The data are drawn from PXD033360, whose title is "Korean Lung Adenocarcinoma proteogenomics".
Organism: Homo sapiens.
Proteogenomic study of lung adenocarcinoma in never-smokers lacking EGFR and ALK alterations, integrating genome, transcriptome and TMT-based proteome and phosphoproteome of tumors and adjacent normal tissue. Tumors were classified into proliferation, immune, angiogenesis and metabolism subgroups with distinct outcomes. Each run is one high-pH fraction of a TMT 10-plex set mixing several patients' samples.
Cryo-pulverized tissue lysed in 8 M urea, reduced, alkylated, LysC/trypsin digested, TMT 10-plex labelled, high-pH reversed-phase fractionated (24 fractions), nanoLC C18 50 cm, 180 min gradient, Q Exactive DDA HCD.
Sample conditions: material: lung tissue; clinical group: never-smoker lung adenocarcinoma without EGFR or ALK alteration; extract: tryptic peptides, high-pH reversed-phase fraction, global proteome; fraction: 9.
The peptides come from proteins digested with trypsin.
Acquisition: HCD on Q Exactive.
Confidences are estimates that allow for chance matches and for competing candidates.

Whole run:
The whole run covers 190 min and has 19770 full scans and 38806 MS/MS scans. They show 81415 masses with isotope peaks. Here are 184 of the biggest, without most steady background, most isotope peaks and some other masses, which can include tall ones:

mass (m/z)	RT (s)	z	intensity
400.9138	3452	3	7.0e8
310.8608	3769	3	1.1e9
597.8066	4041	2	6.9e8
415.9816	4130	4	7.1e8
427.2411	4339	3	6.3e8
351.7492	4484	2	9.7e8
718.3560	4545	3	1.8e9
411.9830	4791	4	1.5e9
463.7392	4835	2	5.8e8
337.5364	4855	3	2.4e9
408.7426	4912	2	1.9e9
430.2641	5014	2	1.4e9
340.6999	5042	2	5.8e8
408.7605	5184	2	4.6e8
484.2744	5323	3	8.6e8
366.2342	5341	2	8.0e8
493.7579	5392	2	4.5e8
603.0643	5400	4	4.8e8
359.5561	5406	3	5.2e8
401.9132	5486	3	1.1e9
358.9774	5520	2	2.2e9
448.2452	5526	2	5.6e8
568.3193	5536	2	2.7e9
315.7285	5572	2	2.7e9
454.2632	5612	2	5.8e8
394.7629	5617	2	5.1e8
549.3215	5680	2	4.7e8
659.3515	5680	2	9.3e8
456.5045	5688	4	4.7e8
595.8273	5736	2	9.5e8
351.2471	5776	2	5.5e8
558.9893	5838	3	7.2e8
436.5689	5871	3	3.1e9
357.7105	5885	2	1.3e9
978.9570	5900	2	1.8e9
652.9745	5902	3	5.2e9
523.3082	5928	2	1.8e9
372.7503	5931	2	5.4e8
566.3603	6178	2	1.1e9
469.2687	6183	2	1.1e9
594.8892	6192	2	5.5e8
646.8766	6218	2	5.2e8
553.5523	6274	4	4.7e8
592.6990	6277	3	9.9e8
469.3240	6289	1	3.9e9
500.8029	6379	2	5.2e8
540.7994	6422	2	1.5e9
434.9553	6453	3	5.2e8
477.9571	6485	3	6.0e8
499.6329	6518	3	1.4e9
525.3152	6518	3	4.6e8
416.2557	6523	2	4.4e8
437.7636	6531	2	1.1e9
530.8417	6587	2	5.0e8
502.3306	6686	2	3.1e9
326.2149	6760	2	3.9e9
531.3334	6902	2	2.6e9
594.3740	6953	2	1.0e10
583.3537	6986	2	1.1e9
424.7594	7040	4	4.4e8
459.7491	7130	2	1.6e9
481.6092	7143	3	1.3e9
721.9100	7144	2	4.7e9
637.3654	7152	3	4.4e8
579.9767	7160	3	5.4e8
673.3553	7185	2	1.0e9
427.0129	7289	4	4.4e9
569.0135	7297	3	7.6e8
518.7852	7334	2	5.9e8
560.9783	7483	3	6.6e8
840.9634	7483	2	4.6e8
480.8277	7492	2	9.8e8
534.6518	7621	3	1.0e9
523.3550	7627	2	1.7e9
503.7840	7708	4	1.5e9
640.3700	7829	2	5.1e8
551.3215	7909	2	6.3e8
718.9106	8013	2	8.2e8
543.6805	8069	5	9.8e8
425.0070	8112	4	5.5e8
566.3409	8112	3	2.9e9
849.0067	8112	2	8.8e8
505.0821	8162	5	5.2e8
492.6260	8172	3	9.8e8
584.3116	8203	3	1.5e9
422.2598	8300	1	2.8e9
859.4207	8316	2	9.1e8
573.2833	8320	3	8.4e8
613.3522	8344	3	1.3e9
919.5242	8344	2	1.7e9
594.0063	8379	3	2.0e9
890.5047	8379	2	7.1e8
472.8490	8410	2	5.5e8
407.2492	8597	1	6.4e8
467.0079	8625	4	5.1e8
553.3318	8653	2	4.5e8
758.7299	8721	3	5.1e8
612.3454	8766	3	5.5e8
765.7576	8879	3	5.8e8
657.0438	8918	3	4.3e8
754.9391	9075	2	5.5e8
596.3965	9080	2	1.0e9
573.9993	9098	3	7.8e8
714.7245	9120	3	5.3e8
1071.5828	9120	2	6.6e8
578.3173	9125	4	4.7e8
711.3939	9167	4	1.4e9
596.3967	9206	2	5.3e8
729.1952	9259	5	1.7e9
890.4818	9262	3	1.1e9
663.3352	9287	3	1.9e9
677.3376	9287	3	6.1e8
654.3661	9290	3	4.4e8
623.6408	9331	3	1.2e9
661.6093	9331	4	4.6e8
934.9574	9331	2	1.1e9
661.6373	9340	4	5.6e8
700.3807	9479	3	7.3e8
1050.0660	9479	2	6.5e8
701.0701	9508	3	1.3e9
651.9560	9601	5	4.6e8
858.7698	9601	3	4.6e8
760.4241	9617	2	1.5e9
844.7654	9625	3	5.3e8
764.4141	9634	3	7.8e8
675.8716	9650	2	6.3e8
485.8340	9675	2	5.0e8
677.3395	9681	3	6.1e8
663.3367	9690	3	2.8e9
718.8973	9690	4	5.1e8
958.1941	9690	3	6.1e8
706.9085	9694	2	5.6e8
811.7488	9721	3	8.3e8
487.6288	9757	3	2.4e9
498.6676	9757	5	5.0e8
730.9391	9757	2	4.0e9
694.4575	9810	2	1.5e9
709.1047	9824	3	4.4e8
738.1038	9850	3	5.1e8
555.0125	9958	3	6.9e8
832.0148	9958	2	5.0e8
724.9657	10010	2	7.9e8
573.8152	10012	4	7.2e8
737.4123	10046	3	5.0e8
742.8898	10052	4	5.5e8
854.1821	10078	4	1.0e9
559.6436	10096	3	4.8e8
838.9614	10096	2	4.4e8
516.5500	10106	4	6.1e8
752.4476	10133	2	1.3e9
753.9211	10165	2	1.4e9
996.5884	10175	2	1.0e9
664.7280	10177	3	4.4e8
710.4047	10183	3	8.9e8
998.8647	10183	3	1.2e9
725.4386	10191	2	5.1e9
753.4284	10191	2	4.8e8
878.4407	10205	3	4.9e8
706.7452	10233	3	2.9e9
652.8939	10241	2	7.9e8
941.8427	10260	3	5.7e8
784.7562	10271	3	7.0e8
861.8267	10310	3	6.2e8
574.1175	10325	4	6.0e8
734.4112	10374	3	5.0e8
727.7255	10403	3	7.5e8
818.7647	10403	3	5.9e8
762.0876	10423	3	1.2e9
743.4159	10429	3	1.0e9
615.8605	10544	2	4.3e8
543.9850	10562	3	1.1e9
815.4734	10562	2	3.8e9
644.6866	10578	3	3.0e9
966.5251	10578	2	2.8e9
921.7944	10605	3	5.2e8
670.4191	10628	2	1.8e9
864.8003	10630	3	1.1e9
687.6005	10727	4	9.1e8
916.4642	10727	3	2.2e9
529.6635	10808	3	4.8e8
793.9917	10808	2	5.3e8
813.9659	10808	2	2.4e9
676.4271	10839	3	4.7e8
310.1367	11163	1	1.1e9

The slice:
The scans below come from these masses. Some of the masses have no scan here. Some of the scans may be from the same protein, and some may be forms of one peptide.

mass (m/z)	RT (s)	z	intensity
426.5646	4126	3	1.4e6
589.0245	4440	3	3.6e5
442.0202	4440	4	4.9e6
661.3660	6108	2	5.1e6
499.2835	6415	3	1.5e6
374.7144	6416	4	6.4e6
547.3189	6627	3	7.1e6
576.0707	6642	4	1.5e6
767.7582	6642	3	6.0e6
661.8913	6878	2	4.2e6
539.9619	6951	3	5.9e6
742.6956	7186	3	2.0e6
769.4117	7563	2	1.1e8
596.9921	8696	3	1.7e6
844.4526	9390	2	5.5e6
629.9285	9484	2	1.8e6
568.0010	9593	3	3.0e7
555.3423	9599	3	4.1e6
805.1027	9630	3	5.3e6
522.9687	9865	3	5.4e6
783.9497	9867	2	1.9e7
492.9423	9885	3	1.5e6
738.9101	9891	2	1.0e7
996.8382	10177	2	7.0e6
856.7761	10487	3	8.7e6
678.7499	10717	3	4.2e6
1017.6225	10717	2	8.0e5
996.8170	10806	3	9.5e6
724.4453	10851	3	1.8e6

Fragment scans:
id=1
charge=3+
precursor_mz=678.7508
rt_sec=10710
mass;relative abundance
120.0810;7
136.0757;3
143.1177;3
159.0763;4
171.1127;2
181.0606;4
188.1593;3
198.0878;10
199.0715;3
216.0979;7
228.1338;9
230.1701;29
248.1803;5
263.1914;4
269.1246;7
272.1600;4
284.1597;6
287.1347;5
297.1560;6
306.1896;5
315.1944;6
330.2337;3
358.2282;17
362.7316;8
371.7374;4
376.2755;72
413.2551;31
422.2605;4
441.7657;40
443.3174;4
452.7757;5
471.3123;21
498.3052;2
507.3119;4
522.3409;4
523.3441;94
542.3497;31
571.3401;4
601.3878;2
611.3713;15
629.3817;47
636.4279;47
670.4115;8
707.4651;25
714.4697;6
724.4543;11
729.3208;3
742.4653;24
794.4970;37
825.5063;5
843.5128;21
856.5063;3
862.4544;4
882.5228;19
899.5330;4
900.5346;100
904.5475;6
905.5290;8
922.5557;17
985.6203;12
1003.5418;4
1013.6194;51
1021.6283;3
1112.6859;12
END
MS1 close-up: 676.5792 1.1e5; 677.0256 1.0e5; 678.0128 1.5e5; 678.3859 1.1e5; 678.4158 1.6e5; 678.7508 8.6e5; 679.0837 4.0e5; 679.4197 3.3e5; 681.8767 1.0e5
Matches:
1) [TMT6plex]-QIASLTGLVQSALFK[TMT6plex] (almost certain, 99%)
Interpreted peaks: 376.2755: y(1)+, 523.3441: y(2)+, 636.4279: y(3)+, 707.4651: y(4)+, 794.4970: y(5)+, 922.5557: y(6)+, 1021.6283: y(7)+, 498.3052: y(12)+++, 358.2282: b(1)+, 471.3123: b(2)+, 542.3497: b(3)+, 629.3817: b(4)+, 742.4653: b(5)+, 843.5128: b(6)+, 900.5346: b(7)+, 1013.6194: b(8)+, 1112.6859: b(9)+, 904.5475: y(6)-H2O+, 905.5290: y(6)-NH3+, 452.7757: y(6)-H2O++, 611.3713: b(4)-H2O+, 724.4543: b(5)-H2O+, 825.5063: b(6)-H2O+, 882.5228: b(7)-H2O+, 330.2337: a(1)+, 443.3174: a(2)+, 601.3878: a(4)+, 714.4697: a(5)+, 985.6203: a(8)+, 143.1177: GL-CO internal, 159.0763: AS internal, 171.1127: GL internal, 198.0878: QS-H2O internal, 216.0979: QS internal, 228.1338: VQ internal, 269.1246: QSA-H2O internal, 272.1600: IAS internal, 287.1347: QSA internal, 120.0810: imm F, 230.1701: whole tag

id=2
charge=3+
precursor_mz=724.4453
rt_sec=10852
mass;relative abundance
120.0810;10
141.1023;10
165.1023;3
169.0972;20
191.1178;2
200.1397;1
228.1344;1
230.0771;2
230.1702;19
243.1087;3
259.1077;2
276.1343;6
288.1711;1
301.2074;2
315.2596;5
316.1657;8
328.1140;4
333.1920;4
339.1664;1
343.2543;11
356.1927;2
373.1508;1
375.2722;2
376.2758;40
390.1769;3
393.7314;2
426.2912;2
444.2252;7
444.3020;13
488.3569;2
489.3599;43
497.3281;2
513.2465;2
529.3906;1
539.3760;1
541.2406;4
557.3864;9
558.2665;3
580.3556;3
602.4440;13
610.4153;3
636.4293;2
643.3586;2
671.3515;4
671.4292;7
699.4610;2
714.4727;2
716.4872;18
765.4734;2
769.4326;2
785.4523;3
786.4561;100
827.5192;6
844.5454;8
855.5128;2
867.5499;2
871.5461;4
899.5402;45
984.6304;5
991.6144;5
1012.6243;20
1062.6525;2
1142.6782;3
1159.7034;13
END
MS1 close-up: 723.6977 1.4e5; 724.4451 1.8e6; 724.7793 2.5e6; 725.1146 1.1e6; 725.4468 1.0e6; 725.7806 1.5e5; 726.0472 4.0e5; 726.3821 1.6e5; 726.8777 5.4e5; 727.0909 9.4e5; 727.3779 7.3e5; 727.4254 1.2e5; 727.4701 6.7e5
Matches:
1) [TMT6plex]-ITLNDLIPAFQNLLK[TMT6plex] (almost certain, 99%)
Interpreted peaks: 376.2758: y(1)+, 489.3599: y(2)+, 602.4440: y(3)+, 716.4872: y(4)+, 844.5454: y(5)+, 991.6144: y(6)+, 1062.6525: y(7)+, 1159.7034: y(8)+, 580.3556: y(8)++, 343.2543: b(1)+, 444.3020: b(2)+, 557.3864: b(3)+, 671.4292: b(4)+, 786.4561: b(5)+, 899.5402: b(6)+, 1012.6243: b(7)+, 699.4610: y(4)-NH3+, 827.5192: y(5)-NH3+, 1142.6782: y(8)-NH3+, 855.5128: y(13)-H2O++, 426.2912: b(2)-H2O+, 539.3760: b(3)-H2O+, 769.4326: b(5)-NH3+, 315.2596: a(1)+, 529.3906: a(3)+, 871.5461: a(6)+, 984.6304: a(7)+, 141.1023: PA-CO internal, 169.0972: PA internal, 200.1397: LN-CO internal, 228.1344: LN internal, 230.0771: ND internal, 243.1087: QN internal, 276.1343: FQ internal, 316.1657: PAF internal, 356.1927: QNL internal, 390.1769: FQN internal, 444.2252: PAFQ internal, 558.2665: PAFQN internal, 671.3515: PAFQNL internal, 120.0810: imm F, 230.1702: whole tag

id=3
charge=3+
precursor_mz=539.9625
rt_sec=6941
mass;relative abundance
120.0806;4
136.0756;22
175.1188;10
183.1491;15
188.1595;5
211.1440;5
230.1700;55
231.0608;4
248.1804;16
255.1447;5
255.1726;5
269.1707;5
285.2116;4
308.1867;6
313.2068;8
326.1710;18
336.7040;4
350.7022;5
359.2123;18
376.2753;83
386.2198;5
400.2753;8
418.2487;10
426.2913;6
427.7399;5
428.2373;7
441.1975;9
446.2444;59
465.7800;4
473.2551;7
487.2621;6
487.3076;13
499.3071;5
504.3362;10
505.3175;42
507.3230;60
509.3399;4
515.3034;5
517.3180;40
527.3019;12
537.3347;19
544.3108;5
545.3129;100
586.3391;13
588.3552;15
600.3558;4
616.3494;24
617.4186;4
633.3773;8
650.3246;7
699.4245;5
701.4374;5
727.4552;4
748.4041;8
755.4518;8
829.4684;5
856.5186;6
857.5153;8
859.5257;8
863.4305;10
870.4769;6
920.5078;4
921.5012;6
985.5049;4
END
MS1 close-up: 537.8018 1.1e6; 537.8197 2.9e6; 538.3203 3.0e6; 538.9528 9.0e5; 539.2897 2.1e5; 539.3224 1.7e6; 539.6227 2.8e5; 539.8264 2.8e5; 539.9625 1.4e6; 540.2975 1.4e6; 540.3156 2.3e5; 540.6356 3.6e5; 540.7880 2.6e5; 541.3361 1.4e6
Matches:
1) [TMT6plex]-ESVPLDDQEK[TMT6plex] (almost certain, 99%)
Interpreted peaks: 376.2753: y(1)+, 505.3175: y(2)+, 633.3773: y(3)+, 748.4041: y(4)+, 863.4305: y(5)+, 359.2123: b(1)+, 446.2444: b(2)+, 545.3129: b(3)+, 755.4518: b(5)+, 870.4769: b(6)+, 985.5049: b(7)+, 487.3076: y(2)-H2O+, 616.3494: y(3)-NH3+, 308.1867: y(3)-H2O++, 428.2373: b(2)-H2O+, 527.3019: b(3)-H2O+, 418.2487: a(2)+, 517.3180: a(3)+, 727.4552: a(5)+, 183.1491: PL-CO internal, 211.1440: PL internal, 231.0608: DD internal, 326.1710: PLD internal, 441.1975: PLDD internal, 230.1700: whole tag

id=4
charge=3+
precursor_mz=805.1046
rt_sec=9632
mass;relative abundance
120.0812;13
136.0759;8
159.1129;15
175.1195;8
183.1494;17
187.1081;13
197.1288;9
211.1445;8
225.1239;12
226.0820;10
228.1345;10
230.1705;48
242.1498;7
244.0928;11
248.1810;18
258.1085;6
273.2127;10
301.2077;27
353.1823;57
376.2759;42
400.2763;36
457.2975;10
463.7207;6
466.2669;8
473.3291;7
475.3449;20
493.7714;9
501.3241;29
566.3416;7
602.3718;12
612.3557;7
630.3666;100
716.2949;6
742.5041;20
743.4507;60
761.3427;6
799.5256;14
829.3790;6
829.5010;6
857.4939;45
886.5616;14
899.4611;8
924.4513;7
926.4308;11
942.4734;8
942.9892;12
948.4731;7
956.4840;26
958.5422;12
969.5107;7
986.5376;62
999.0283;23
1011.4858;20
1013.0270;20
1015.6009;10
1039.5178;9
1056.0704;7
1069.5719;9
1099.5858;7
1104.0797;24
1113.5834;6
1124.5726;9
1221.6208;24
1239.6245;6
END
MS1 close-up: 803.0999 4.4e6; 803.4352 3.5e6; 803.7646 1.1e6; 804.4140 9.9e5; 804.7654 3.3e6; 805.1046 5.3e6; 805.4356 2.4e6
Matches:
1) [TMT6plex]-AVTELNEPLSNEDRNLLSVA (highly likely, 90%)
Interpreted peaks: 301.2077: b(1)+, 400.2763: b(2)+, 501.3241: b(3)+, 630.3666: b(4)+, 743.4507: b(5)+, 857.4939: b(6)+, 986.5376: b(7)+, 899.4611: b(14)++, 956.4840: b(15)++, 1013.0270: b(16)++, 1069.5719: b(17)++, 948.4731: y(17)-NH3++, 612.3557: b(4)-H2O+, 969.5107: b(7)-NH3+, 1104.0797: b(18)-H2O++, 273.2127: a(1)+, 473.3291: a(3)+, 602.3718: a(4)+, 829.5010: a(6)+, 958.5422: a(7)+, 159.1129: SV-CO internal, 183.1494: PL-CO internal, 187.1081: SV internal, 211.1445: PL internal, 226.0820: NE-H2O internal, 228.1345: LN internal, 244.0928: NE internal, 230.1705: whole tag

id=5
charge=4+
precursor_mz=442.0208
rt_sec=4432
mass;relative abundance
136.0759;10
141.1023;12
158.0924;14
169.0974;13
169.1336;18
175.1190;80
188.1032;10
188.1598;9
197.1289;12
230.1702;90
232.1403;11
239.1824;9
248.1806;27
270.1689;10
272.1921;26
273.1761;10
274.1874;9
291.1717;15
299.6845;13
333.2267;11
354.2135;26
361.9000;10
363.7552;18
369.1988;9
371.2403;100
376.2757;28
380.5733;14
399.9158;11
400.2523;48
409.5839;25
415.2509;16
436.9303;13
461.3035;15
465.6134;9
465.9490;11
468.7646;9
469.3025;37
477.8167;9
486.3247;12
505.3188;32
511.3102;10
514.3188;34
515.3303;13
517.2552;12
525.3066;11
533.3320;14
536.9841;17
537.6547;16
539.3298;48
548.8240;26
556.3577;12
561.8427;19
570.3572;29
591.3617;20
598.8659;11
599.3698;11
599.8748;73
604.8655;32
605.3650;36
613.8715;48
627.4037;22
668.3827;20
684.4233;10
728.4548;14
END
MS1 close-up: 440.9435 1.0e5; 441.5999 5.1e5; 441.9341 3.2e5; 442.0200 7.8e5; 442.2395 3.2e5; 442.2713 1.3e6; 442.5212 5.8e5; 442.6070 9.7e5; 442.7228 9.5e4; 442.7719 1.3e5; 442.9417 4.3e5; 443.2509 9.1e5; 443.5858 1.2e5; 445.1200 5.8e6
Matches:
1) [TMT6plex]-RK[TMT6plex]PNAGGSPAPVR (almost certain, 99%)
Interpreted peaks: 175.1190: y(1)+, 274.1874: y(2)+, 371.2403: y(3)+, 539.3298: y(5)+, 270.1689: y(5)++, 477.8167: b(4)++, 570.3572: b(7)++, 380.5733: b(7)+++, 613.8715: b(8)++, 409.5839: b(8)+++, 465.6134: b(10)+++, 158.0924: y(1)-NH3+, 354.2135: y(3)-NH3+, 363.7552: b(2)-NH3++, 469.3025: b(4)-NH3++, 533.3320: b(6)-NH3++, 561.8427: b(7)-NH3++, 604.8655: b(8)-H2O++, 605.3650: b(8)-NH3++, 141.1023: PA-CO internal, 169.0974: PA internal, 169.1336: PV-CO internal, 197.1289: PV internal, 230.1702: whole tag, 465.9490: b(10)+++ 13C

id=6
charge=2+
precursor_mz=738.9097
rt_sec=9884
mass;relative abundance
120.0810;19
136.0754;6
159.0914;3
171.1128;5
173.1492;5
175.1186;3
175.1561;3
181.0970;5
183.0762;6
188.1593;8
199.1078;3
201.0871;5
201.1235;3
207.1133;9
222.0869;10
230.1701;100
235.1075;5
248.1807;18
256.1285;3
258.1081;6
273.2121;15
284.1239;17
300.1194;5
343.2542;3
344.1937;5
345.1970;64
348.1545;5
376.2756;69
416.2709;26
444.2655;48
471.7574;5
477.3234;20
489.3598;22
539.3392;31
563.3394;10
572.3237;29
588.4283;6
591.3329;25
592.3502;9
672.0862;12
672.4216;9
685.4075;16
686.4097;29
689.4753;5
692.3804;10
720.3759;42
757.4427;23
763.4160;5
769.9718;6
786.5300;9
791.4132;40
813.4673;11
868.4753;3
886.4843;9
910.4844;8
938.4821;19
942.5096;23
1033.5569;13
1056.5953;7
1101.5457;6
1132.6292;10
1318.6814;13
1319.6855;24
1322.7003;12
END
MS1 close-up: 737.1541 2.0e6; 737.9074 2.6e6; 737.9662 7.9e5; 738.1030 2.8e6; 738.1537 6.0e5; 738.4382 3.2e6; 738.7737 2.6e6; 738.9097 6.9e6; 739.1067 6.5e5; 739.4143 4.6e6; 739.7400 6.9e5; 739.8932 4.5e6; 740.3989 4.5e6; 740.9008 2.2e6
Matches:
1) [TMT6plex]-DVFEAFYK[TMT6plex] (almost certain, 99%)
Interpreted peaks: 376.2756: y(1)+, 539.3392: y(2)+, 686.4097: y(3)+, 757.4427: y(4)+, 886.4843: y(5)+, 1033.5569: y(6)+, 1132.6292: y(7)+, 345.1970: b(1)+, 444.2655: b(2)+, 591.3329: b(3)+, 720.3759: b(4)+, 791.4132: b(5)+, 938.4821: b(6)+, 1101.5457: b(7)+, 868.4753: y(5)-H2O+, 416.2709: a(2)+, 563.3394: a(3)+, 692.3804: a(4)+, 763.4160: a(5)+, 910.4844: a(6)+, 183.0762: EA-H2O internal, 201.0871: EA internal, 348.1545: FEA internal, 120.0810: imm F, 136.0754: imm Y, 230.1701: whole tag

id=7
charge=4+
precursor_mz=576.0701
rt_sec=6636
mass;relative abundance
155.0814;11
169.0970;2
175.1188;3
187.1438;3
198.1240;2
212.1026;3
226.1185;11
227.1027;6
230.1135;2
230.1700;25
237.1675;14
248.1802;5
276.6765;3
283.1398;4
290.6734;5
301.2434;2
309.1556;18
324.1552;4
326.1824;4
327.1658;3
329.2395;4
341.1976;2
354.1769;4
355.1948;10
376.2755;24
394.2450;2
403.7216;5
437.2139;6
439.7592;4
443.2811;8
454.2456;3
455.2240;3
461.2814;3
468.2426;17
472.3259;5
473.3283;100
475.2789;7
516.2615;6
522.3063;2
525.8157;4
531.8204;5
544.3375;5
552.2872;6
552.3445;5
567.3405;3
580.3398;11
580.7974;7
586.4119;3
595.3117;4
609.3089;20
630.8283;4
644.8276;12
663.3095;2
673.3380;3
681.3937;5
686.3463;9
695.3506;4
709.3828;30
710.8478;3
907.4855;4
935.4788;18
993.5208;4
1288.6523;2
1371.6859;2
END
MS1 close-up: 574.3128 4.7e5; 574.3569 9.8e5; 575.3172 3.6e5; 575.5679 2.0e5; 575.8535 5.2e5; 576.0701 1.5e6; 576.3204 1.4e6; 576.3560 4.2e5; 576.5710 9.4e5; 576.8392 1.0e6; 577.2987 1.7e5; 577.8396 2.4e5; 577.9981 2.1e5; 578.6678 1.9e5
Matches:
1) [TMT6plex]-VNHEPEPAGGATPGATLPK[TMT6plex] (almost certain, 99%)
Interpreted peaks: 376.2755: y(1)+, 473.3283: y(2)+, 237.1675: y(2)++, 586.4119: y(3)+, 329.2395: b(1)+, 443.2811: b(2)+, 580.3398: b(3)+, 290.6734: b(3)++, 709.3828: b(4)+, 355.1948: b(4)++, 403.7216: b(5)++, 935.4788: b(6)+, 468.2426: b(6)++, 552.2872: b(8)++, 580.7974: b(9)++, 609.3089: b(10)++, 1288.6523: b(11)+, 644.8276: b(11)++, 695.3506: b(12)++, 1371.6859: b(12)-H2O+, 686.3463: b(12)-H2O++, 301.2434: a(1)+, 552.3445: a(3)+, 907.4855: a(6)+, 155.0814: PG internal, 169.0970: PA internal, 212.1026: GAT-H2O internal, 226.1185: PAG internal, 227.1027: EP internal, 230.1135: GAT internal, 283.1398: PAGG internal, 324.1552: PEP internal, 327.1658: GATP internal, 354.1769: PAGGA internal, 455.2240: PAGGAT internal, 230.1700: whole tag

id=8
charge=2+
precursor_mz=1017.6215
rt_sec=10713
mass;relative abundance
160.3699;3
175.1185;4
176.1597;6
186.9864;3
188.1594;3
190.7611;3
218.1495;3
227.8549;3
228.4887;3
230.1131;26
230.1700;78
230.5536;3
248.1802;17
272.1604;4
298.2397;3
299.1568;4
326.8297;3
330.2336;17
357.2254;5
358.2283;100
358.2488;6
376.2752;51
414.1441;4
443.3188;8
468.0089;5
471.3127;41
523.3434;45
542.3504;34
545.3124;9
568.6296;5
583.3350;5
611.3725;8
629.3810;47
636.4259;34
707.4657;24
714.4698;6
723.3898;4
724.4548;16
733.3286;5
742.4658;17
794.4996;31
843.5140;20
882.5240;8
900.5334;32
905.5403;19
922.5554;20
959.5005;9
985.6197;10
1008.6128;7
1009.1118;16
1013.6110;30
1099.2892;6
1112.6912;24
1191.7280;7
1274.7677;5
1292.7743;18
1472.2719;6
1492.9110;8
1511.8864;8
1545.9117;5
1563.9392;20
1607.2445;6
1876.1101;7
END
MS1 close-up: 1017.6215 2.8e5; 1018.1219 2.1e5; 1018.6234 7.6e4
Same neutral mass as scan 1, at another charge and at about the same time. Shared peaks include that scan's b(8)+, b(9)+, y(1)+, y(2)+, y(3)+, y(4)+, y(5)+ and y(6)+.
Matches:
1) [TMT6plex]-QIASLTGLVQSALFK[TMT6plex] (almost certain, 99%)
Interpreted peaks: 376.2752: y(1)+, 523.3434: y(2)+, 636.4259: y(3)+, 707.4657: y(4)+, 794.4996: y(5)+, 922.5554: y(6)+, 1191.7280: y(9)+, 1292.7743: y(10)+, 1563.9392: y(13)+, 358.2283: b(1)+, 471.3127: b(2)+, 542.3504: b(3)+, 629.3810: b(4)+, 742.4658: b(5)+, 843.5140: b(6)+, 900.5334: b(7)+, 1013.6110: b(8)+, 1112.6912: b(9)+, 1511.8864: b(13)+, 1274.7677: y(10)-H2O+, 1545.9117: y(13)-H2O+, 611.3725: b(4)-H2O+, 724.4548: b(5)-H2O+, 882.5240: b(7)-H2O+, 330.2336: a(1)+, 443.3188: a(2)+, 714.4698: a(5)+, 985.6197: a(8)+, 1008.6128: prec-H2O++, 1009.1118: prec-NH3++, 272.1604: IAS internal, 230.1700: whole tag

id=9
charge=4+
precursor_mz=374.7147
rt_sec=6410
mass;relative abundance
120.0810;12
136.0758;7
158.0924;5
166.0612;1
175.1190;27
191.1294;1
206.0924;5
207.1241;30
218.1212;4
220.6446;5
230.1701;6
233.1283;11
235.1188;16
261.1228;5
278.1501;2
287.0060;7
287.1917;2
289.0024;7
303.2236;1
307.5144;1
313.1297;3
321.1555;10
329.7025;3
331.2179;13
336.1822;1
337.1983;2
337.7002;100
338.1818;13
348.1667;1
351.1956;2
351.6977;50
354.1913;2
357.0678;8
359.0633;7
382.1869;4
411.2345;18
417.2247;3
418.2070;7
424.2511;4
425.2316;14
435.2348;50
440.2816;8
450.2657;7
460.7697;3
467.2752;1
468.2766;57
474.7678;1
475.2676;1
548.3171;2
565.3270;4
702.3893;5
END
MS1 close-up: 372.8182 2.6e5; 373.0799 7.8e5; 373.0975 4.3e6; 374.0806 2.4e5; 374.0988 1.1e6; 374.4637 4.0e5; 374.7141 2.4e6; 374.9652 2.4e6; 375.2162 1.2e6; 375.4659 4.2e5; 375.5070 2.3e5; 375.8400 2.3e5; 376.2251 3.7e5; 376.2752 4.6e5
Matches:
1) [TMT6plex]-THPHFVIPYR (almost certain, 99%)
Interpreted peaks: 175.1190: y(1)+, 338.1818: y(2)+, 435.2348: y(3)+, 218.1212: y(3)++, 548.3171: y(4)+, 331.2179: b(1)+, 468.2766: b(2)+, 565.3270: b(3)+, 702.3893: b(4)+, 351.6977: b(4)++, 425.2316: b(5)++, 474.7678: b(6)++, 158.0924: y(1)-NH3+, 321.1555: y(2)-NH3+, 417.2247: y(3)-H2O+, 418.2070: y(3)-NH3+, 450.2657: b(2)-H2O+, 303.2236: a(1)+, 440.2816: a(2)+, 207.1241: HP-CO internal, 233.1283: PY-CO internal, 235.1188: HP internal, 261.1228: PY internal, 382.1869: PHF internal, 120.0810: imm F, 136.0758: imm Y, 230.1701: whole tag, 475.2676: b(6)++ 13C

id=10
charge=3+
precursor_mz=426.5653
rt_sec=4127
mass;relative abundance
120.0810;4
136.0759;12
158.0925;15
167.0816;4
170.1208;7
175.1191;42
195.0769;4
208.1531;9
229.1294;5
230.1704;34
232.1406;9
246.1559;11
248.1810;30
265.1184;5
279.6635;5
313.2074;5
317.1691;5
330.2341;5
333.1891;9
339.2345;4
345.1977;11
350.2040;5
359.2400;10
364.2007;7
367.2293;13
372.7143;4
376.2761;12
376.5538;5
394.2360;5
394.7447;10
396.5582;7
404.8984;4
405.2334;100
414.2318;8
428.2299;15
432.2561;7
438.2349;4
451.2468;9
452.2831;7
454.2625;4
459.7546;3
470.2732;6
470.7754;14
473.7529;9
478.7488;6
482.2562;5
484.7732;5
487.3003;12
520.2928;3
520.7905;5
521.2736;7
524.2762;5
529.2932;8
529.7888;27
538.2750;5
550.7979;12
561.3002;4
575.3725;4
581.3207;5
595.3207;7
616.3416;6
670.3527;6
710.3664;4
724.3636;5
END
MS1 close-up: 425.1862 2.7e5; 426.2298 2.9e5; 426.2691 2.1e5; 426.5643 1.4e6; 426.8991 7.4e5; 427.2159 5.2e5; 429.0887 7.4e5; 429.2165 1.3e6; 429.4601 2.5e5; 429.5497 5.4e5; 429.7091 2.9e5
Matches:
1) [TMT6plex]-M[Oxidation]REEQLAR (highly likely, 95%)
Interpreted peaks: 175.1191: y(1)+, 246.1559: y(2)+, 359.2400: y(3)+, 487.3003: y(4)+, 616.3416: y(5)+, 451.2468: y(7)++, 158.0925: y(1)-NH3+, 229.1294: y(2)-NH3+, 470.2732: y(4)-NH3+, 405.2334: prec-CH4SO+++, 230.1704: whole tag

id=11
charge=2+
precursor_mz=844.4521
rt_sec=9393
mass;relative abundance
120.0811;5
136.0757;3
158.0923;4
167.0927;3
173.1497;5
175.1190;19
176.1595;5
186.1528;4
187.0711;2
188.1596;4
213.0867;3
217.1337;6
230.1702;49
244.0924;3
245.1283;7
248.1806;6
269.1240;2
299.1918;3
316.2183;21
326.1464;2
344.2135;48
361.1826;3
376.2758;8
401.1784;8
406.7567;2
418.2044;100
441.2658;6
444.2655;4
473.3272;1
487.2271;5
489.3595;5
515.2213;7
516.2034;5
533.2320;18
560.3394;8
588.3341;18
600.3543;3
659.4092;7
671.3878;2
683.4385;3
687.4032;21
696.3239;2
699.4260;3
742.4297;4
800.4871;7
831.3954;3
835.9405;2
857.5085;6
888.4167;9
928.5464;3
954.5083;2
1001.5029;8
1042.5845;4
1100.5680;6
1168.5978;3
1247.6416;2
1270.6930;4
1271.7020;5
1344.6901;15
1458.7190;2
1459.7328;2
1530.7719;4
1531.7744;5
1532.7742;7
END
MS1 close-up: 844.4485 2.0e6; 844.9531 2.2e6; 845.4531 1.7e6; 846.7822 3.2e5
Matches: not identified

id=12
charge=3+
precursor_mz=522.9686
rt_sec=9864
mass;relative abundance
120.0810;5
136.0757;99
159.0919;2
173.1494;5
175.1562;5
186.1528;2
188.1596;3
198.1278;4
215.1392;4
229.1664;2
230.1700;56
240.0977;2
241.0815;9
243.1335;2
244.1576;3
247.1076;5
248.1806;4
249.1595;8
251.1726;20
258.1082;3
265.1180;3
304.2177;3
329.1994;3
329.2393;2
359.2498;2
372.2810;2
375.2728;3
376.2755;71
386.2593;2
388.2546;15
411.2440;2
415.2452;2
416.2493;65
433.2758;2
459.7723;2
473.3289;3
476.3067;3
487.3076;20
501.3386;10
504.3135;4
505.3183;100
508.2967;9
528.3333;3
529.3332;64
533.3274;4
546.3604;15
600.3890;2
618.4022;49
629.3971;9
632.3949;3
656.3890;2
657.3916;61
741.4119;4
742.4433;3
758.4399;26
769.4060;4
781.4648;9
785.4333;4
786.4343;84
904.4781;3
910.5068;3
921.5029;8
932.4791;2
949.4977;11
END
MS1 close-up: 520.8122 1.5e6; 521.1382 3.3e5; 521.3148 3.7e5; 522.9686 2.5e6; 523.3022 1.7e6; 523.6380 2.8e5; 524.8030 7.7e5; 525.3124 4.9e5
Matches:
1) [TMT6plex]-WIQEYLEK[TMT6plex] (almost certain, 99%)
Interpreted peaks: 376.2755: y(1)+, 505.3183: y(2)+, 618.4022: y(3)+, 781.4648: y(4)+, 910.5068: y(5)+, 416.2493: b(1)+, 529.3332: b(2)+, 657.3916: b(3)+, 786.4343: b(4)+, 949.4977: b(5)+, 359.2498: y(1)-NH3+, 487.3076: y(2)-H2O+, 244.1576: y(2)-H2O++, 600.3890: y(3)-H2O+, 769.4060: b(4)-NH3+, 932.4791: b(5)-NH3+, 388.2546: a(1)+, 501.3386: a(2)+, 629.3971: a(3)+, 758.4399: a(4)+, 921.5029: a(5)+, 215.1392: LE-CO internal, 240.0977: QE-H2O internal, 243.1335: LE internal, 258.1082: QE internal, 136.0757: imm Y, 159.0919: imm W, 230.1700: whole tag

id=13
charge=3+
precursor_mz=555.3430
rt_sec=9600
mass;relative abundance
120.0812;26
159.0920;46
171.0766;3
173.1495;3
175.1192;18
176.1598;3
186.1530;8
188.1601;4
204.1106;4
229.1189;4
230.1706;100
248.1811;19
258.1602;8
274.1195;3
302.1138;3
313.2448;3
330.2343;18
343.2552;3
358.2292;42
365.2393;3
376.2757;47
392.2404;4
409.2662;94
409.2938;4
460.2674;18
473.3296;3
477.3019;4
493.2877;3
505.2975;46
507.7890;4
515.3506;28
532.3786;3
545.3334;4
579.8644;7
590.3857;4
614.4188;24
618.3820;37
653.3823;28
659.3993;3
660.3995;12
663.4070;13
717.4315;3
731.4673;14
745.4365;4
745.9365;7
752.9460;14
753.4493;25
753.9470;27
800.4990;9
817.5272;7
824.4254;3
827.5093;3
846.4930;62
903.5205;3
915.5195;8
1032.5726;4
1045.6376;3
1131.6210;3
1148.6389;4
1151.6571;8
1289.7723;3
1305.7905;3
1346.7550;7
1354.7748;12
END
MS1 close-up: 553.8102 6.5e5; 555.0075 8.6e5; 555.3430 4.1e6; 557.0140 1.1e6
Matches:
1) [TMT6plex]-QFLIDWVRK[TMT6plex] with an M+1 precursor (almost certain, 99%)
Interpreted peaks: 376.2757: y(1)+, 532.3786: y(2)+, 817.5272: y(4)+, 409.2662: y(4)++, 1045.6376: y(6)+, 579.8644: y(7)++, 1305.7905: y(8)+, 358.2292: b(1)+, 505.2975: b(2)+, 618.3820: b(3)+, 731.4673: b(4)+, 846.4930: b(5)+, 1032.5726: b(6)+, 515.3506: y(2)-NH3+, 614.4188: y(3)-NH3+, 800.4990: y(4)-NH3+, 915.5195: y(5)-NH3+, 330.2343: a(1)+, 477.3019: a(2)+, 590.3857: a(3)+, 229.1189: ID internal, 274.1195: DW-CO internal, 302.1138: DW internal, 120.0812: imm F, 159.0920: imm W, 230.1706: whole tag

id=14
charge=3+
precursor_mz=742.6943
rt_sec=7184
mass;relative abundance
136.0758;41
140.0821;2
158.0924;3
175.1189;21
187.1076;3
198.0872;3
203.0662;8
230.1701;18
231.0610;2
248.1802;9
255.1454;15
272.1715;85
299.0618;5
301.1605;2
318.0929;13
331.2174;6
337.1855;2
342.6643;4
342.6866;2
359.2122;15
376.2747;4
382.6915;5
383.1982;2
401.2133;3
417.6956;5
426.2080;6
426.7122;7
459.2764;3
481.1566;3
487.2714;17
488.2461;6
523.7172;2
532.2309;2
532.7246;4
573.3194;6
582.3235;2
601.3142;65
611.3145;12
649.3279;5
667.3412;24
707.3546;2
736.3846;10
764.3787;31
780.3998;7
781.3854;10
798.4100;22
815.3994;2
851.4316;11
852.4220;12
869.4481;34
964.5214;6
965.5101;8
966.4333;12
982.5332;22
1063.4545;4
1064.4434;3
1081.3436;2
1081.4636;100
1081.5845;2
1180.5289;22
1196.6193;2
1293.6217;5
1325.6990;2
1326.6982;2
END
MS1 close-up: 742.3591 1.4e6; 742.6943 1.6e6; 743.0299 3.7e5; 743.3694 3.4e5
Matches:
1) [TMT6plex]-EQNYSDDVLANM[Oxidation]ISEPR (highly likely, 90%)
Interpreted peaks: 175.1189: y(1)+, 272.1715: y(2)+, 401.2133: y(3)+, 488.2461: y(4)+, 359.2122: b(1)+, 487.2714: b(2)+, 601.3142: b(3)+, 764.3787: b(4)+, 966.4333: b(6)+, 1081.4636: b(7)+, 1180.5289: b(8)+, 1293.6217: b(9)+, 158.0924: y(1)-NH3+, 255.1454: y(2)-NH3+, 798.4100: y(7)-CH4SO+, 869.4481: y(8)-CH4SO+, 982.5332: y(9)-CH4SO+, 1196.6193: y(11)-CH4SO+, 1063.4545: b(7)-H2O+, 1064.4434: b(7)-NH3+, 331.2174: a(1)+, 459.2764: a(2)+, 573.3194: a(3)+, 736.3846: a(4)+, 203.0662: SD internal, 231.0610: DD internal, 318.0929: SDD internal, 481.1566: YSDD internal, 136.0758: imm Y, 230.1701: whole tag

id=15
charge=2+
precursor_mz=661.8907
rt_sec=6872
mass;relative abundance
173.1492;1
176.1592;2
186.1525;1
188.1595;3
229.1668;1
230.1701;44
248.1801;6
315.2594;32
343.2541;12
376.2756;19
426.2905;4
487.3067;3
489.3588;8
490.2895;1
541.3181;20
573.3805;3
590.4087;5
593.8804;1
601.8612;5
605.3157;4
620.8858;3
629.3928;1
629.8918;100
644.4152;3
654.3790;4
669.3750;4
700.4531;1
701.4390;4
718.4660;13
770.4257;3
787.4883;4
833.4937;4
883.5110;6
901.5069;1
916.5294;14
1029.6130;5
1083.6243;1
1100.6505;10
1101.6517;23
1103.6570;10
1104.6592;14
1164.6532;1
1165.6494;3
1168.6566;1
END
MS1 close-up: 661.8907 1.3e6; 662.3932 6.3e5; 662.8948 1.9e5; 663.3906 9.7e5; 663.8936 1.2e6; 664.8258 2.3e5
Matches:
1) [TMT6plex]-IM[Oxidation]DQTLK[TMT6plex] (almost certain, 99%)
Interpreted peaks: 376.2756: y(1)+, 489.3588: y(2)+, 590.4087: y(3)+, 718.4660: y(4)+, 833.4937: y(5)+, 343.2541: b(1)+, 490.2895: b(2)+, 605.3157: b(3)+, 573.3805: y(3)-NH3+, 700.4531: y(4)-H2O+, 701.4390: y(4)-NH3+, 916.5294: y(6)-CH4SO+, 426.2905: b(2)-CH4SO+, 541.3181: b(3)-CH4SO+, 669.3750: b(4)-CH4SO+, 770.4257: b(5)-CH4SO+, 883.5110: b(6)-CH4SO+, 315.2594: a(1)+, 629.8918: prec-CH4SO++, 230.1701: whole tag

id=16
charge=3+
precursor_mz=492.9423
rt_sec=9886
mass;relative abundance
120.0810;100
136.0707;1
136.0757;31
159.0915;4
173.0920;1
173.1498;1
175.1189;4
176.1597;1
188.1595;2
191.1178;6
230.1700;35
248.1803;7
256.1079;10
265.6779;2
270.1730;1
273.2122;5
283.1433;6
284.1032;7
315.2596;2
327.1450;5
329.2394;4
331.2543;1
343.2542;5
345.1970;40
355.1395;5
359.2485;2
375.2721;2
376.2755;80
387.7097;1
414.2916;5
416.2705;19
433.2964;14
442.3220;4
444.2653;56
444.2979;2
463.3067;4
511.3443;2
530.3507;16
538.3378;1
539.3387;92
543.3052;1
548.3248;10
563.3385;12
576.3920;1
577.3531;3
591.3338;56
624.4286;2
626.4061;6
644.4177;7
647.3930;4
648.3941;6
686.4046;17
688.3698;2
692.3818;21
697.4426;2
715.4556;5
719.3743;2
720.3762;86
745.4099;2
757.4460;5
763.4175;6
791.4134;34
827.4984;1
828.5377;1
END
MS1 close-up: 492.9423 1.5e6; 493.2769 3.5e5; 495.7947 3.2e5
The same neutral mass as scan 6, in a different charge state and at about the same time. The peaks in common include scan 6's b(2)+, b(3)+, b(4)+, b(5)+, y(1)+, y(2)+, y(3)+ and y(4)+.
Matches:
1) [TMT6plex]-DVFEAFYK[TMT6plex] (almost certain, 99%)
Interpreted peaks: 376.2755: y(1)+, 539.3387: y(2)+, 270.1730: y(2)++, 686.4046: y(3)+, 757.4460: y(4)+, 345.1970: b(1)+, 444.2653: b(2)+, 591.3338: b(3)+, 720.3762: b(4)+, 791.4134: b(5)+, 359.2485: y(1)-NH3+, 416.2705: a(2)+, 563.3385: a(3)+, 692.3818: a(4)+, 763.4175: a(5)+, 120.0810: imm F, 136.0757: imm Y, 230.1700: whole tag

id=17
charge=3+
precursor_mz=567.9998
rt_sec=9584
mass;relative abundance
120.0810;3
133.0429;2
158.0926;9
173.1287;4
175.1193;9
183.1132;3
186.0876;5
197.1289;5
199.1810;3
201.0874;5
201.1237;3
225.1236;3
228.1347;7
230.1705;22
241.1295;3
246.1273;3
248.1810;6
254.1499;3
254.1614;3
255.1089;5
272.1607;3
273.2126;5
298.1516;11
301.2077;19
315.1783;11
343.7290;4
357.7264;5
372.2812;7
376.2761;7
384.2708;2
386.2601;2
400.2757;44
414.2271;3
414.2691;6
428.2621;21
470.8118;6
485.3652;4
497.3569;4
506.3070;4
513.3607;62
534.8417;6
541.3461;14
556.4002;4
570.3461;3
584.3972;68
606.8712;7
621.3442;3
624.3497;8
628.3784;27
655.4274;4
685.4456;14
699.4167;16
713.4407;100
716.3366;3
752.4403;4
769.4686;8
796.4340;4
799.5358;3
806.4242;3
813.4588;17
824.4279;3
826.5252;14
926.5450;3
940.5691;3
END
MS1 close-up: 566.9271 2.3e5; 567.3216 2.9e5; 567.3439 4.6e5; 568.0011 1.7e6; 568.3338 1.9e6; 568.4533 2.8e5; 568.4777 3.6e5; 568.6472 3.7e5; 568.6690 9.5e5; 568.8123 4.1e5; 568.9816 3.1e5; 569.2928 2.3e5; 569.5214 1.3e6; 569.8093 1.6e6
Matches:
1) [TMT6plex]-GLLDC[Carbamidomethyl]ARRILER with an M+1 precursor (less likely, 30%)
2) none of these (more likely than not, 70%)
Interpreted peaks: 175.1193: y(1)+, 400.2757: b(2)+, 513.3607: b(3)+, 699.4167: b(10)++, 158.0926: y(1)-NH3+, 372.2812: a(2)+, 485.3652: a(3)+, 133.0429: imm C(cam), 230.1705: whole tag

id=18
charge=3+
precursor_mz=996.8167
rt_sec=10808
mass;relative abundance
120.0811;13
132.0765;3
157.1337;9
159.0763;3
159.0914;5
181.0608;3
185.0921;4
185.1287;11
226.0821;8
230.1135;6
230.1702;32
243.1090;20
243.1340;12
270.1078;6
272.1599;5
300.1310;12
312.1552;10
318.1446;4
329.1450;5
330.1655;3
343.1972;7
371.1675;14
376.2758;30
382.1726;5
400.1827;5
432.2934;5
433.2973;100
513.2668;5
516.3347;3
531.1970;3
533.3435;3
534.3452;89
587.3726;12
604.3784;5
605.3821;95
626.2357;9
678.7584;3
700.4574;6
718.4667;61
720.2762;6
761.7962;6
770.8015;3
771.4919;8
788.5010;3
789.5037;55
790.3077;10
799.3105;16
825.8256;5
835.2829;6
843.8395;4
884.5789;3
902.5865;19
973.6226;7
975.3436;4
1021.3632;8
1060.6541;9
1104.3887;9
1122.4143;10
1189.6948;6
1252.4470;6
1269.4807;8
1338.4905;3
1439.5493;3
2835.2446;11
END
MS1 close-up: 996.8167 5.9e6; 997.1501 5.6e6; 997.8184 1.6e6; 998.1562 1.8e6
Matches:
1) NQGAC[Carbamidomethyl]GSC[Carbamidomethyl]WTFSTTGALESAIAIATGK[TMT6plex] (almost certain, 99%)
Interpreted peaks: 376.2758: y(1)+, 433.2973: y(2)+, 534.3452: y(3)+, 605.3821: y(4)+, 718.4667: y(5)+, 789.5037: y(6)+, 902.5865: y(7)+, 973.6226: y(8)+, 1060.6541: y(9)+, 1189.6948: y(10)+, 243.1090: b(2)+, 300.1310: b(3)+, 371.1675: b(4)+, 531.1970: b(5)+, 835.2829: b(8)+, 1021.3632: b(9)+, 1122.4143: b(10)+, 1269.4807: b(11)+, 516.3347: y(3)-H2O+, 587.3726: y(4)-H2O+, 700.4574: y(5)-H2O+, 771.4919: y(6)-H2O+, 884.5789: y(7)-H2O+, 226.0821: b(2)-NH3+, 1252.4470: b(11)-NH3+, 1338.4905: b(12)-H2O+, 1439.5493: b(13)-H2O+, 157.1337: AL-CO internal, 159.0763: TG internal, 185.1287: AL internal, 230.1135: TGA internal, 243.1340: LE internal, 272.1599: SAI internal, 312.1552: LES-H2O internal, 330.1655: LES internal, 343.1972: TGAL internal, 120.0811: imm F, 159.0914: imm W, 230.1702: whole tag

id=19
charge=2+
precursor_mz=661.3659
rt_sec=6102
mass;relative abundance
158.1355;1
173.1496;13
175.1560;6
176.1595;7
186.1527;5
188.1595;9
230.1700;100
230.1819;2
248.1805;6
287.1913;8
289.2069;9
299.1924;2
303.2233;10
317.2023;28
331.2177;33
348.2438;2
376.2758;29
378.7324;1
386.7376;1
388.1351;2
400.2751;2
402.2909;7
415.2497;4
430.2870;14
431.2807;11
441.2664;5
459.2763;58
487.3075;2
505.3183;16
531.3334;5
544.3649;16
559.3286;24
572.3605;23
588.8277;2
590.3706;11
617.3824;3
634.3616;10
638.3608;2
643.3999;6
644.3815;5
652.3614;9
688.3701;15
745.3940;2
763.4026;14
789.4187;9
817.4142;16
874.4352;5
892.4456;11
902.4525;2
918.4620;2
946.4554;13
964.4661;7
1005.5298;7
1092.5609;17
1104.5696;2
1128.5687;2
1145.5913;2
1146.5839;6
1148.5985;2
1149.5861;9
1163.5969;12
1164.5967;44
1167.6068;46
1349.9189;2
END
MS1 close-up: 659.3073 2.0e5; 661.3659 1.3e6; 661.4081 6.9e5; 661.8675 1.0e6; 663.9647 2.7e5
Matches:
1) [TMT6plex]-SLEEEEK[TMT6plex] (more likely than not, 75%)
2) [TMT6plex]-SIEEEEK[TMT6plex] (less likely, 25%)
Interpreted peaks, taking the likeliest candidate: 376.2758: y(1)+, 505.3183: y(2)+, 634.3616: y(3)+, 763.4026: y(4)+, 892.4456: y(5)+, 1005.5298: y(6)+, 317.2023: b(1)+, 430.2870: b(2)+, 559.3286: b(3)+, 688.3701: b(4)+, 817.4142: b(5)+, 946.4554: b(6)+, 487.3075: y(2)-H2O+, 745.3940: y(4)-H2O+, 874.4352: y(5)-H2O+, 289.2069: a(1)+, 402.2909: a(2)+, 531.3334: a(3)+, 789.4187: a(5)+, 918.4620: a(6)+, 652.3614: prec-H2O++, 388.1351: EEE internal, 230.1700: whole tag

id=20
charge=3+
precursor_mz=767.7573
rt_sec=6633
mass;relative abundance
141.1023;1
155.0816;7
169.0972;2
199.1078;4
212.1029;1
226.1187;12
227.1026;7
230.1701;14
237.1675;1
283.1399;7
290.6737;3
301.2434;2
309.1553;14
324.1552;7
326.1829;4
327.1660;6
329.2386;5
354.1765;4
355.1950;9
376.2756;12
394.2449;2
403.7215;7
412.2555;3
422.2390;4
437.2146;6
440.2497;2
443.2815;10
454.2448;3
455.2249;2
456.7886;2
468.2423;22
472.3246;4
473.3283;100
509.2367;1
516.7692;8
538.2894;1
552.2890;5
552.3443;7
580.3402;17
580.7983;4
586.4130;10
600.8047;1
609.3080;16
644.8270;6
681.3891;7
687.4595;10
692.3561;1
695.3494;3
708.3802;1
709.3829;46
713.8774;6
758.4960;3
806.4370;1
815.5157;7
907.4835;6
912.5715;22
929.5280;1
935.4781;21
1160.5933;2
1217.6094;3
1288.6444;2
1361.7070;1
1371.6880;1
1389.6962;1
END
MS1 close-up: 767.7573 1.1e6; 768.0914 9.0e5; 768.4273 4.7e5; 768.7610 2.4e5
Same neutral mass as scan 7, in a different charge state and at about the same time. Shared peaks include scan 7's b(10)++, b(11)+, b(11)++, b(12)++, y(1)+, y(2)+, y(2)++ and y(3)+.
Matches:
1) [TMT6plex]-VNHEPEPAGGATPGATLPK[TMT6plex] (almost certain, 99%)
Interpreted peaks: 376.2756: y(1)+, 473.3283: y(2)+, 237.1675: y(2)++, 586.4130: y(3)+, 687.4595: y(4)+, 758.4960: y(5)+, 815.5157: y(6)+, 912.5715: y(7)+, 456.7886: y(7)++, 329.2386: b(1)+, 443.2815: b(2)+, 580.3402: b(3)+, 290.6737: b(3)++, 709.3829: b(4)+, 355.1950: b(4)++, 806.4370: b(5)+, 403.7215: b(5)++, 935.4781: b(6)+, 468.2423: b(6)++, 516.7692: b(7)++, 552.2890: b(8)++, 1160.5933: b(9)+, 580.7983: b(9)++, 1217.6094: b(10)+, 609.3080: b(10)++, 1288.6444: b(11)+, 644.8270: b(11)++, 1389.6962: b(12)+, 695.3494: b(12)++, 692.3561: b(4)-NH3+, 1371.6880: b(12)-H2O+, 301.2434: a(1)+, 552.3443: a(3)+, 681.3891: a(4)+, 907.4835: a(6)+, 1361.7070: a(12)+, 141.1023: PA-CO internal, 155.0816: PG internal, 169.0972: PA internal, 199.1078: TP internal, 226.1187: PAG internal, 227.1026: EP internal, 283.1399: PAGG internal, 324.1552: PEP internal, 327.1660: GATP internal, 354.1765: PAGGA internal, 440.2497: PGATL internal, 455.2249: PAGGAT internal, 509.2367: PEPAGG internal, 230.1701: whole tag

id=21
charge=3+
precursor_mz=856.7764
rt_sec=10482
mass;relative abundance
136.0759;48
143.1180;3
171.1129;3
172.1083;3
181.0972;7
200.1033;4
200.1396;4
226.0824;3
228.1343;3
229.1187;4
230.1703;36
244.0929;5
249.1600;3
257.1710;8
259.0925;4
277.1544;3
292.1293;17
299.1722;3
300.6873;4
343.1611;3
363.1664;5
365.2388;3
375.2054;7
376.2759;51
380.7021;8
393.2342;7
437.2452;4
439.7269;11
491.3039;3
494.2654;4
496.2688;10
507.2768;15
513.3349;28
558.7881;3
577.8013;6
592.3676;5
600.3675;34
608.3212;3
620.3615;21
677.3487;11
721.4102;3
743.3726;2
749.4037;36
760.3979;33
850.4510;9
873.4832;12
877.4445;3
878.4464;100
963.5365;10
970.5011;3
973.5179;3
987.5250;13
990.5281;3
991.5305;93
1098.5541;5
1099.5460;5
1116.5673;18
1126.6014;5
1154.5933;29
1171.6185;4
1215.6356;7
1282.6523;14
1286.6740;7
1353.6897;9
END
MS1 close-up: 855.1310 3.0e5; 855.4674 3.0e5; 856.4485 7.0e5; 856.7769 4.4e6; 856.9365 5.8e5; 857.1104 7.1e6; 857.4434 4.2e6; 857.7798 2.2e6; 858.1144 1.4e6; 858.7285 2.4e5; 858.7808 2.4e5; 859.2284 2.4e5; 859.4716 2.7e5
Matches:
1) [TMT6plex]-YNLEELYQAVENLC[Carbamidomethyl]SHK[TMT6plex] (almost certain, 99%)
Interpreted peaks: 376.2759: y(1)+, 513.3349: y(2)+, 257.1710: y(2)++, 600.3675: y(3)+, 300.6873: y(3)++, 760.3979: y(4)+, 380.7021: y(4)++, 873.4832: y(5)+, 437.2452: y(5)++, 987.5250: y(6)+, 494.2654: y(6)++, 1116.5673: y(7)+, 558.7881: y(7)++, 1215.6356: y(8)+, 608.3212: y(8)++, 1286.6740: y(9)+, 393.2342: b(1)+, 507.2768: b(2)+, 620.3615: b(3)+, 749.4037: b(4)+, 878.4464: b(5)+, 991.5305: b(6)+, 1154.5933: b(7)+, 1282.6523: b(8)+, 1353.6897: b(9)+, 743.3726: y(4)-NH3+, 970.5011: y(6)-NH3+, 1098.5541: y(7)-H2O+, 1099.5460: y(7)-NH3+, 973.5179: b(6)-H2O+, 365.2388: a(1)+, 592.3676: a(3)+, 721.4102: a(4)+, 850.4510: a(5)+, 963.5365: a(6)+, 1126.6014: a(7)+, 143.1180: AV-CO internal, 171.1129: AV internal, 172.1083: QA-CO internal, 200.1033: QA internal, 200.1396: NL-CO internal, 226.0824: EN-H2O internal, 228.1343: NL internal, 229.1187: VE internal, 244.0929: EN internal, 249.1600: LY-CO internal, 259.0925: EE internal, 277.1544: LY internal, 292.1293: YQ internal, 299.1722: QAV internal, 343.1611: VEN internal, 363.1664: YQA internal, 136.0759: imm Y, 230.1703: whole tag

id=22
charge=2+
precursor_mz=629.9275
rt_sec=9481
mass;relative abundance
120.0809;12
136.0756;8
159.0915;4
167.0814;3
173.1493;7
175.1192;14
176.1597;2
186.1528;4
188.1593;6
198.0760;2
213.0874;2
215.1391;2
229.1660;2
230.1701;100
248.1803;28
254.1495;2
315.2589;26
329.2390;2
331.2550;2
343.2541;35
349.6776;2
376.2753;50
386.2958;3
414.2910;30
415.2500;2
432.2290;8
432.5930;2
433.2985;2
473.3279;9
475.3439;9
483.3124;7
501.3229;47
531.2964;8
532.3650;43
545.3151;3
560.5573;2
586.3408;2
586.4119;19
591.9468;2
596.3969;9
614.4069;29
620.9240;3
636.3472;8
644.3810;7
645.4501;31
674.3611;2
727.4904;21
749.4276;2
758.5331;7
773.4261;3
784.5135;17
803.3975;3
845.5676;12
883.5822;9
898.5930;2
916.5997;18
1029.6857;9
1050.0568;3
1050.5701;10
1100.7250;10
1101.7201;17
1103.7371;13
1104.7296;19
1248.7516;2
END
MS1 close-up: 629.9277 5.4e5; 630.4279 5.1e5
Matches:
1) [TMT6plex]-LASIIGVK[TMT6plex] (almost certain, 99%)
Interpreted peaks: 376.2753: y(1)+, 475.3439: y(2)+, 532.3650: y(3)+, 645.4501: y(4)+, 758.5331: y(5)+, 845.5676: y(6)+, 916.5997: y(7)+, 343.2541: b(1)+, 414.2910: b(2)+, 501.3229: b(3)+, 614.4069: b(4)+, 727.4904: b(5)+, 784.5135: b(6)+, 883.5822: b(7)+, 898.5930: y(7)-H2O+, 483.3124: b(3)-H2O+, 596.3969: b(4)-H2O+, 315.2589: a(1)+, 386.2958: a(2)+, 473.3279: a(3)+, 586.4119: a(4)+, 620.9240: prec-H2O++, 230.1701: whole tag

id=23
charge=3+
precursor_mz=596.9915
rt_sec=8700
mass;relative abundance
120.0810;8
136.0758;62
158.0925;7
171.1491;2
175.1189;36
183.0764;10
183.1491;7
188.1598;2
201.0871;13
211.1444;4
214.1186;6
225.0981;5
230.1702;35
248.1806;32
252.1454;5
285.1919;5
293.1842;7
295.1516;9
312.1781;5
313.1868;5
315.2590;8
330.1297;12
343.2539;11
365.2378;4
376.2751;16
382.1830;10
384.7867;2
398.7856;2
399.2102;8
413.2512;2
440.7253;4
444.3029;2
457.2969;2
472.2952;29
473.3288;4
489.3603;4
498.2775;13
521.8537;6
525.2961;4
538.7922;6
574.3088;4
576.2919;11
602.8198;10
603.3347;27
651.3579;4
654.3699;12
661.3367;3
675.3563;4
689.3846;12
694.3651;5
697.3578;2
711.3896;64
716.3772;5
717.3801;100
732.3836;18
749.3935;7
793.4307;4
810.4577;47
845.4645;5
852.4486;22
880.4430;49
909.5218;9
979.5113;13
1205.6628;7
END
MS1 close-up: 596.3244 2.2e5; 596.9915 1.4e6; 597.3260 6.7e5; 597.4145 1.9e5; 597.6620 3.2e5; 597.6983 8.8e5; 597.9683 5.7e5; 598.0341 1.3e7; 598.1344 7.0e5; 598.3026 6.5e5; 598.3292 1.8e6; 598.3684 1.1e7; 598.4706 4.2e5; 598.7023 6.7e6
Matches:
1) [TMT6plex]-LEMNYVVGGVVSHR (almost certain, 99%)
Interpreted peaks: 175.1189: y(1)+, 312.1781: y(2)+, 399.2102: y(3)+, 498.2775: y(4)+, 654.3699: y(6)+, 711.3896: y(7)+, 810.4577: y(8)+, 909.5218: y(9)+, 343.2539: b(1)+, 472.2952: b(2)+, 603.3347: b(3)+, 717.3801: b(4)+, 880.4430: b(5)+, 979.5113: b(6)+, 158.0925: y(1)-NH3+, 295.1516: y(2)-NH3+, 382.1830: y(3)-NH3+, 694.3651: y(7)-NH3+, 793.4307: y(8)-NH3+, 315.2590: a(1)+, 444.3029: a(2)+, 689.3846: a(4)+, 852.4486: a(5)+, 214.1186: VGG internal, 225.0981: SH internal, 313.1868: VVGG internal, 136.0758: imm Y, 230.1702: whole tag

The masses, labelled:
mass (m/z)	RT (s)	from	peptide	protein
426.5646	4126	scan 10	[TMT6plex]-M[Oxidation]REEQLAR	MAP7D1
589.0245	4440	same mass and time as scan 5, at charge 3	[TMT6plex]-RK[TMT6plex]PNAGGSPAPVR	MAP7D1
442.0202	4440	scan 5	[TMT6plex]-RK[TMT6plex]PNAGGSPAPVR	MAP7D1
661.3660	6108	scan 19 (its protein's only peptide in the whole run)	[TMT6plex]-SLEEEEK[TMT6plex] (I or L uncertain)	DHX29 (or a close relative) (rests on one peptide)
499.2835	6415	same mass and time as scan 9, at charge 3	[TMT6plex]-THPHFVIPYR	APP
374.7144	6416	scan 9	[TMT6plex]-THPHFVIPYR	APP
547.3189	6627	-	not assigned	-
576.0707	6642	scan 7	[TMT6plex]-VNHEPEPAGGATPGATLPK[TMT6plex]	BIN1
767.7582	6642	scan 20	[TMT6plex]-VNHEPEPAGGATPGATLPK[TMT6plex]	BIN1
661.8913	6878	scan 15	[TMT6plex]-IM[Oxidation]DQTLK[TMT6plex]	TPM1 (or a close relative)
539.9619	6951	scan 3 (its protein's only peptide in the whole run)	[TMT6plex]-ESVPLDDQEK[TMT6plex]	PIGS (rests on one peptide)
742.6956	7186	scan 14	[TMT6plex]-EQNYSDDVLANM[Oxidation]ISEPR	APP
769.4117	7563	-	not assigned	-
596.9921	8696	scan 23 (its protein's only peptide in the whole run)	[TMT6plex]-LEMNYVVGGVVSHR	FBLN1 (rests on one peptide)
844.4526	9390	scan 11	not assigned	-
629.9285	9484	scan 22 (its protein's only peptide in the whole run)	[TMT6plex]-LASIIGVK[TMT6plex]	MYCBP2 (rests on one peptide)
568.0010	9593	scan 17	[TMT6plex]-GLLDC[Carbamidomethyl]ARRILER with an M+1 precursor (only a guess)	-
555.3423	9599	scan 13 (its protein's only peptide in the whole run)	[TMT6plex]-QFLIDWVRK[TMT6plex] with an M+1 precursor	DHX29 (rests on one peptide)
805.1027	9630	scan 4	[TMT6plex]-AVTELNEPLSNEDRNLLSVA	YWHAH
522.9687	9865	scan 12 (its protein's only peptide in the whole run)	[TMT6plex]-WIQEYLEK[TMT6plex]	CXCL12 (rests on one peptide)
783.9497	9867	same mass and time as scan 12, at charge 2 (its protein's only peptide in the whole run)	[TMT6plex]-WIQEYLEK[TMT6plex]	CXCL12 (rests on one peptide)
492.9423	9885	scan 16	[TMT6plex]-DVFEAFYK[TMT6plex]	CUL4A (or a close relative)
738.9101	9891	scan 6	[TMT6plex]-DVFEAFYK[TMT6plex]	CUL4A (or a close relative)
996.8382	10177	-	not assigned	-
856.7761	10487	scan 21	[TMT6plex]-YNLEELYQAVENLC[Carbamidomethyl]SHK[TMT6plex]	CUL4A
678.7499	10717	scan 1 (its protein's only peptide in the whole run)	[TMT6plex]-QIASLTGLVQSALFK[TMT6plex]	KIAA1217 (rests on one peptide)
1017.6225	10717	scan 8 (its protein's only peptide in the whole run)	[TMT6plex]-QIASLTGLVQSALFK[TMT6plex]	KIAA1217 (rests on one peptide)
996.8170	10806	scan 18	NQGAC[Carbamidomethyl]GSC[Carbamidomethyl]WTFSTTGALESAIAIATGK[TMT6plex]	CTSH
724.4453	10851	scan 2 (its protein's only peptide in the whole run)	[TMT6plex]-ITLNDLIPAFQNLLK[TMT6plex]	PPP2R1B (rests on one peptide)

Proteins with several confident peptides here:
- Scans 5 and 10: 2 peptides of MAP7 domain-containing protein 1 (MAP7D1, Q3KQU3). These scans cover residues 392-404 and 631-638 of its 841 residues.
- Scans 6, 16 and 21: 2 peptides of Cullin-4A (CUL4A, Q13619). These scans cover residues 81-97 and 447-454 of its 759 residues. 1 of the peptides could also come from a close relative.
- Scans 9 and 14: 2 peptides of Amyloid-beta precursor protein (APP, P05067). These scans cover residues 107-116 and 569-585 of its 770 residues.
- Scans 13 and 19: 2 peptides of ATP-dependent RNA helicase DHX29 (DHX29, Q7Z478). These scans cover residues 251-257 and 381-389 of its 1369 residues. 1 of the peptides could also come from a close relative.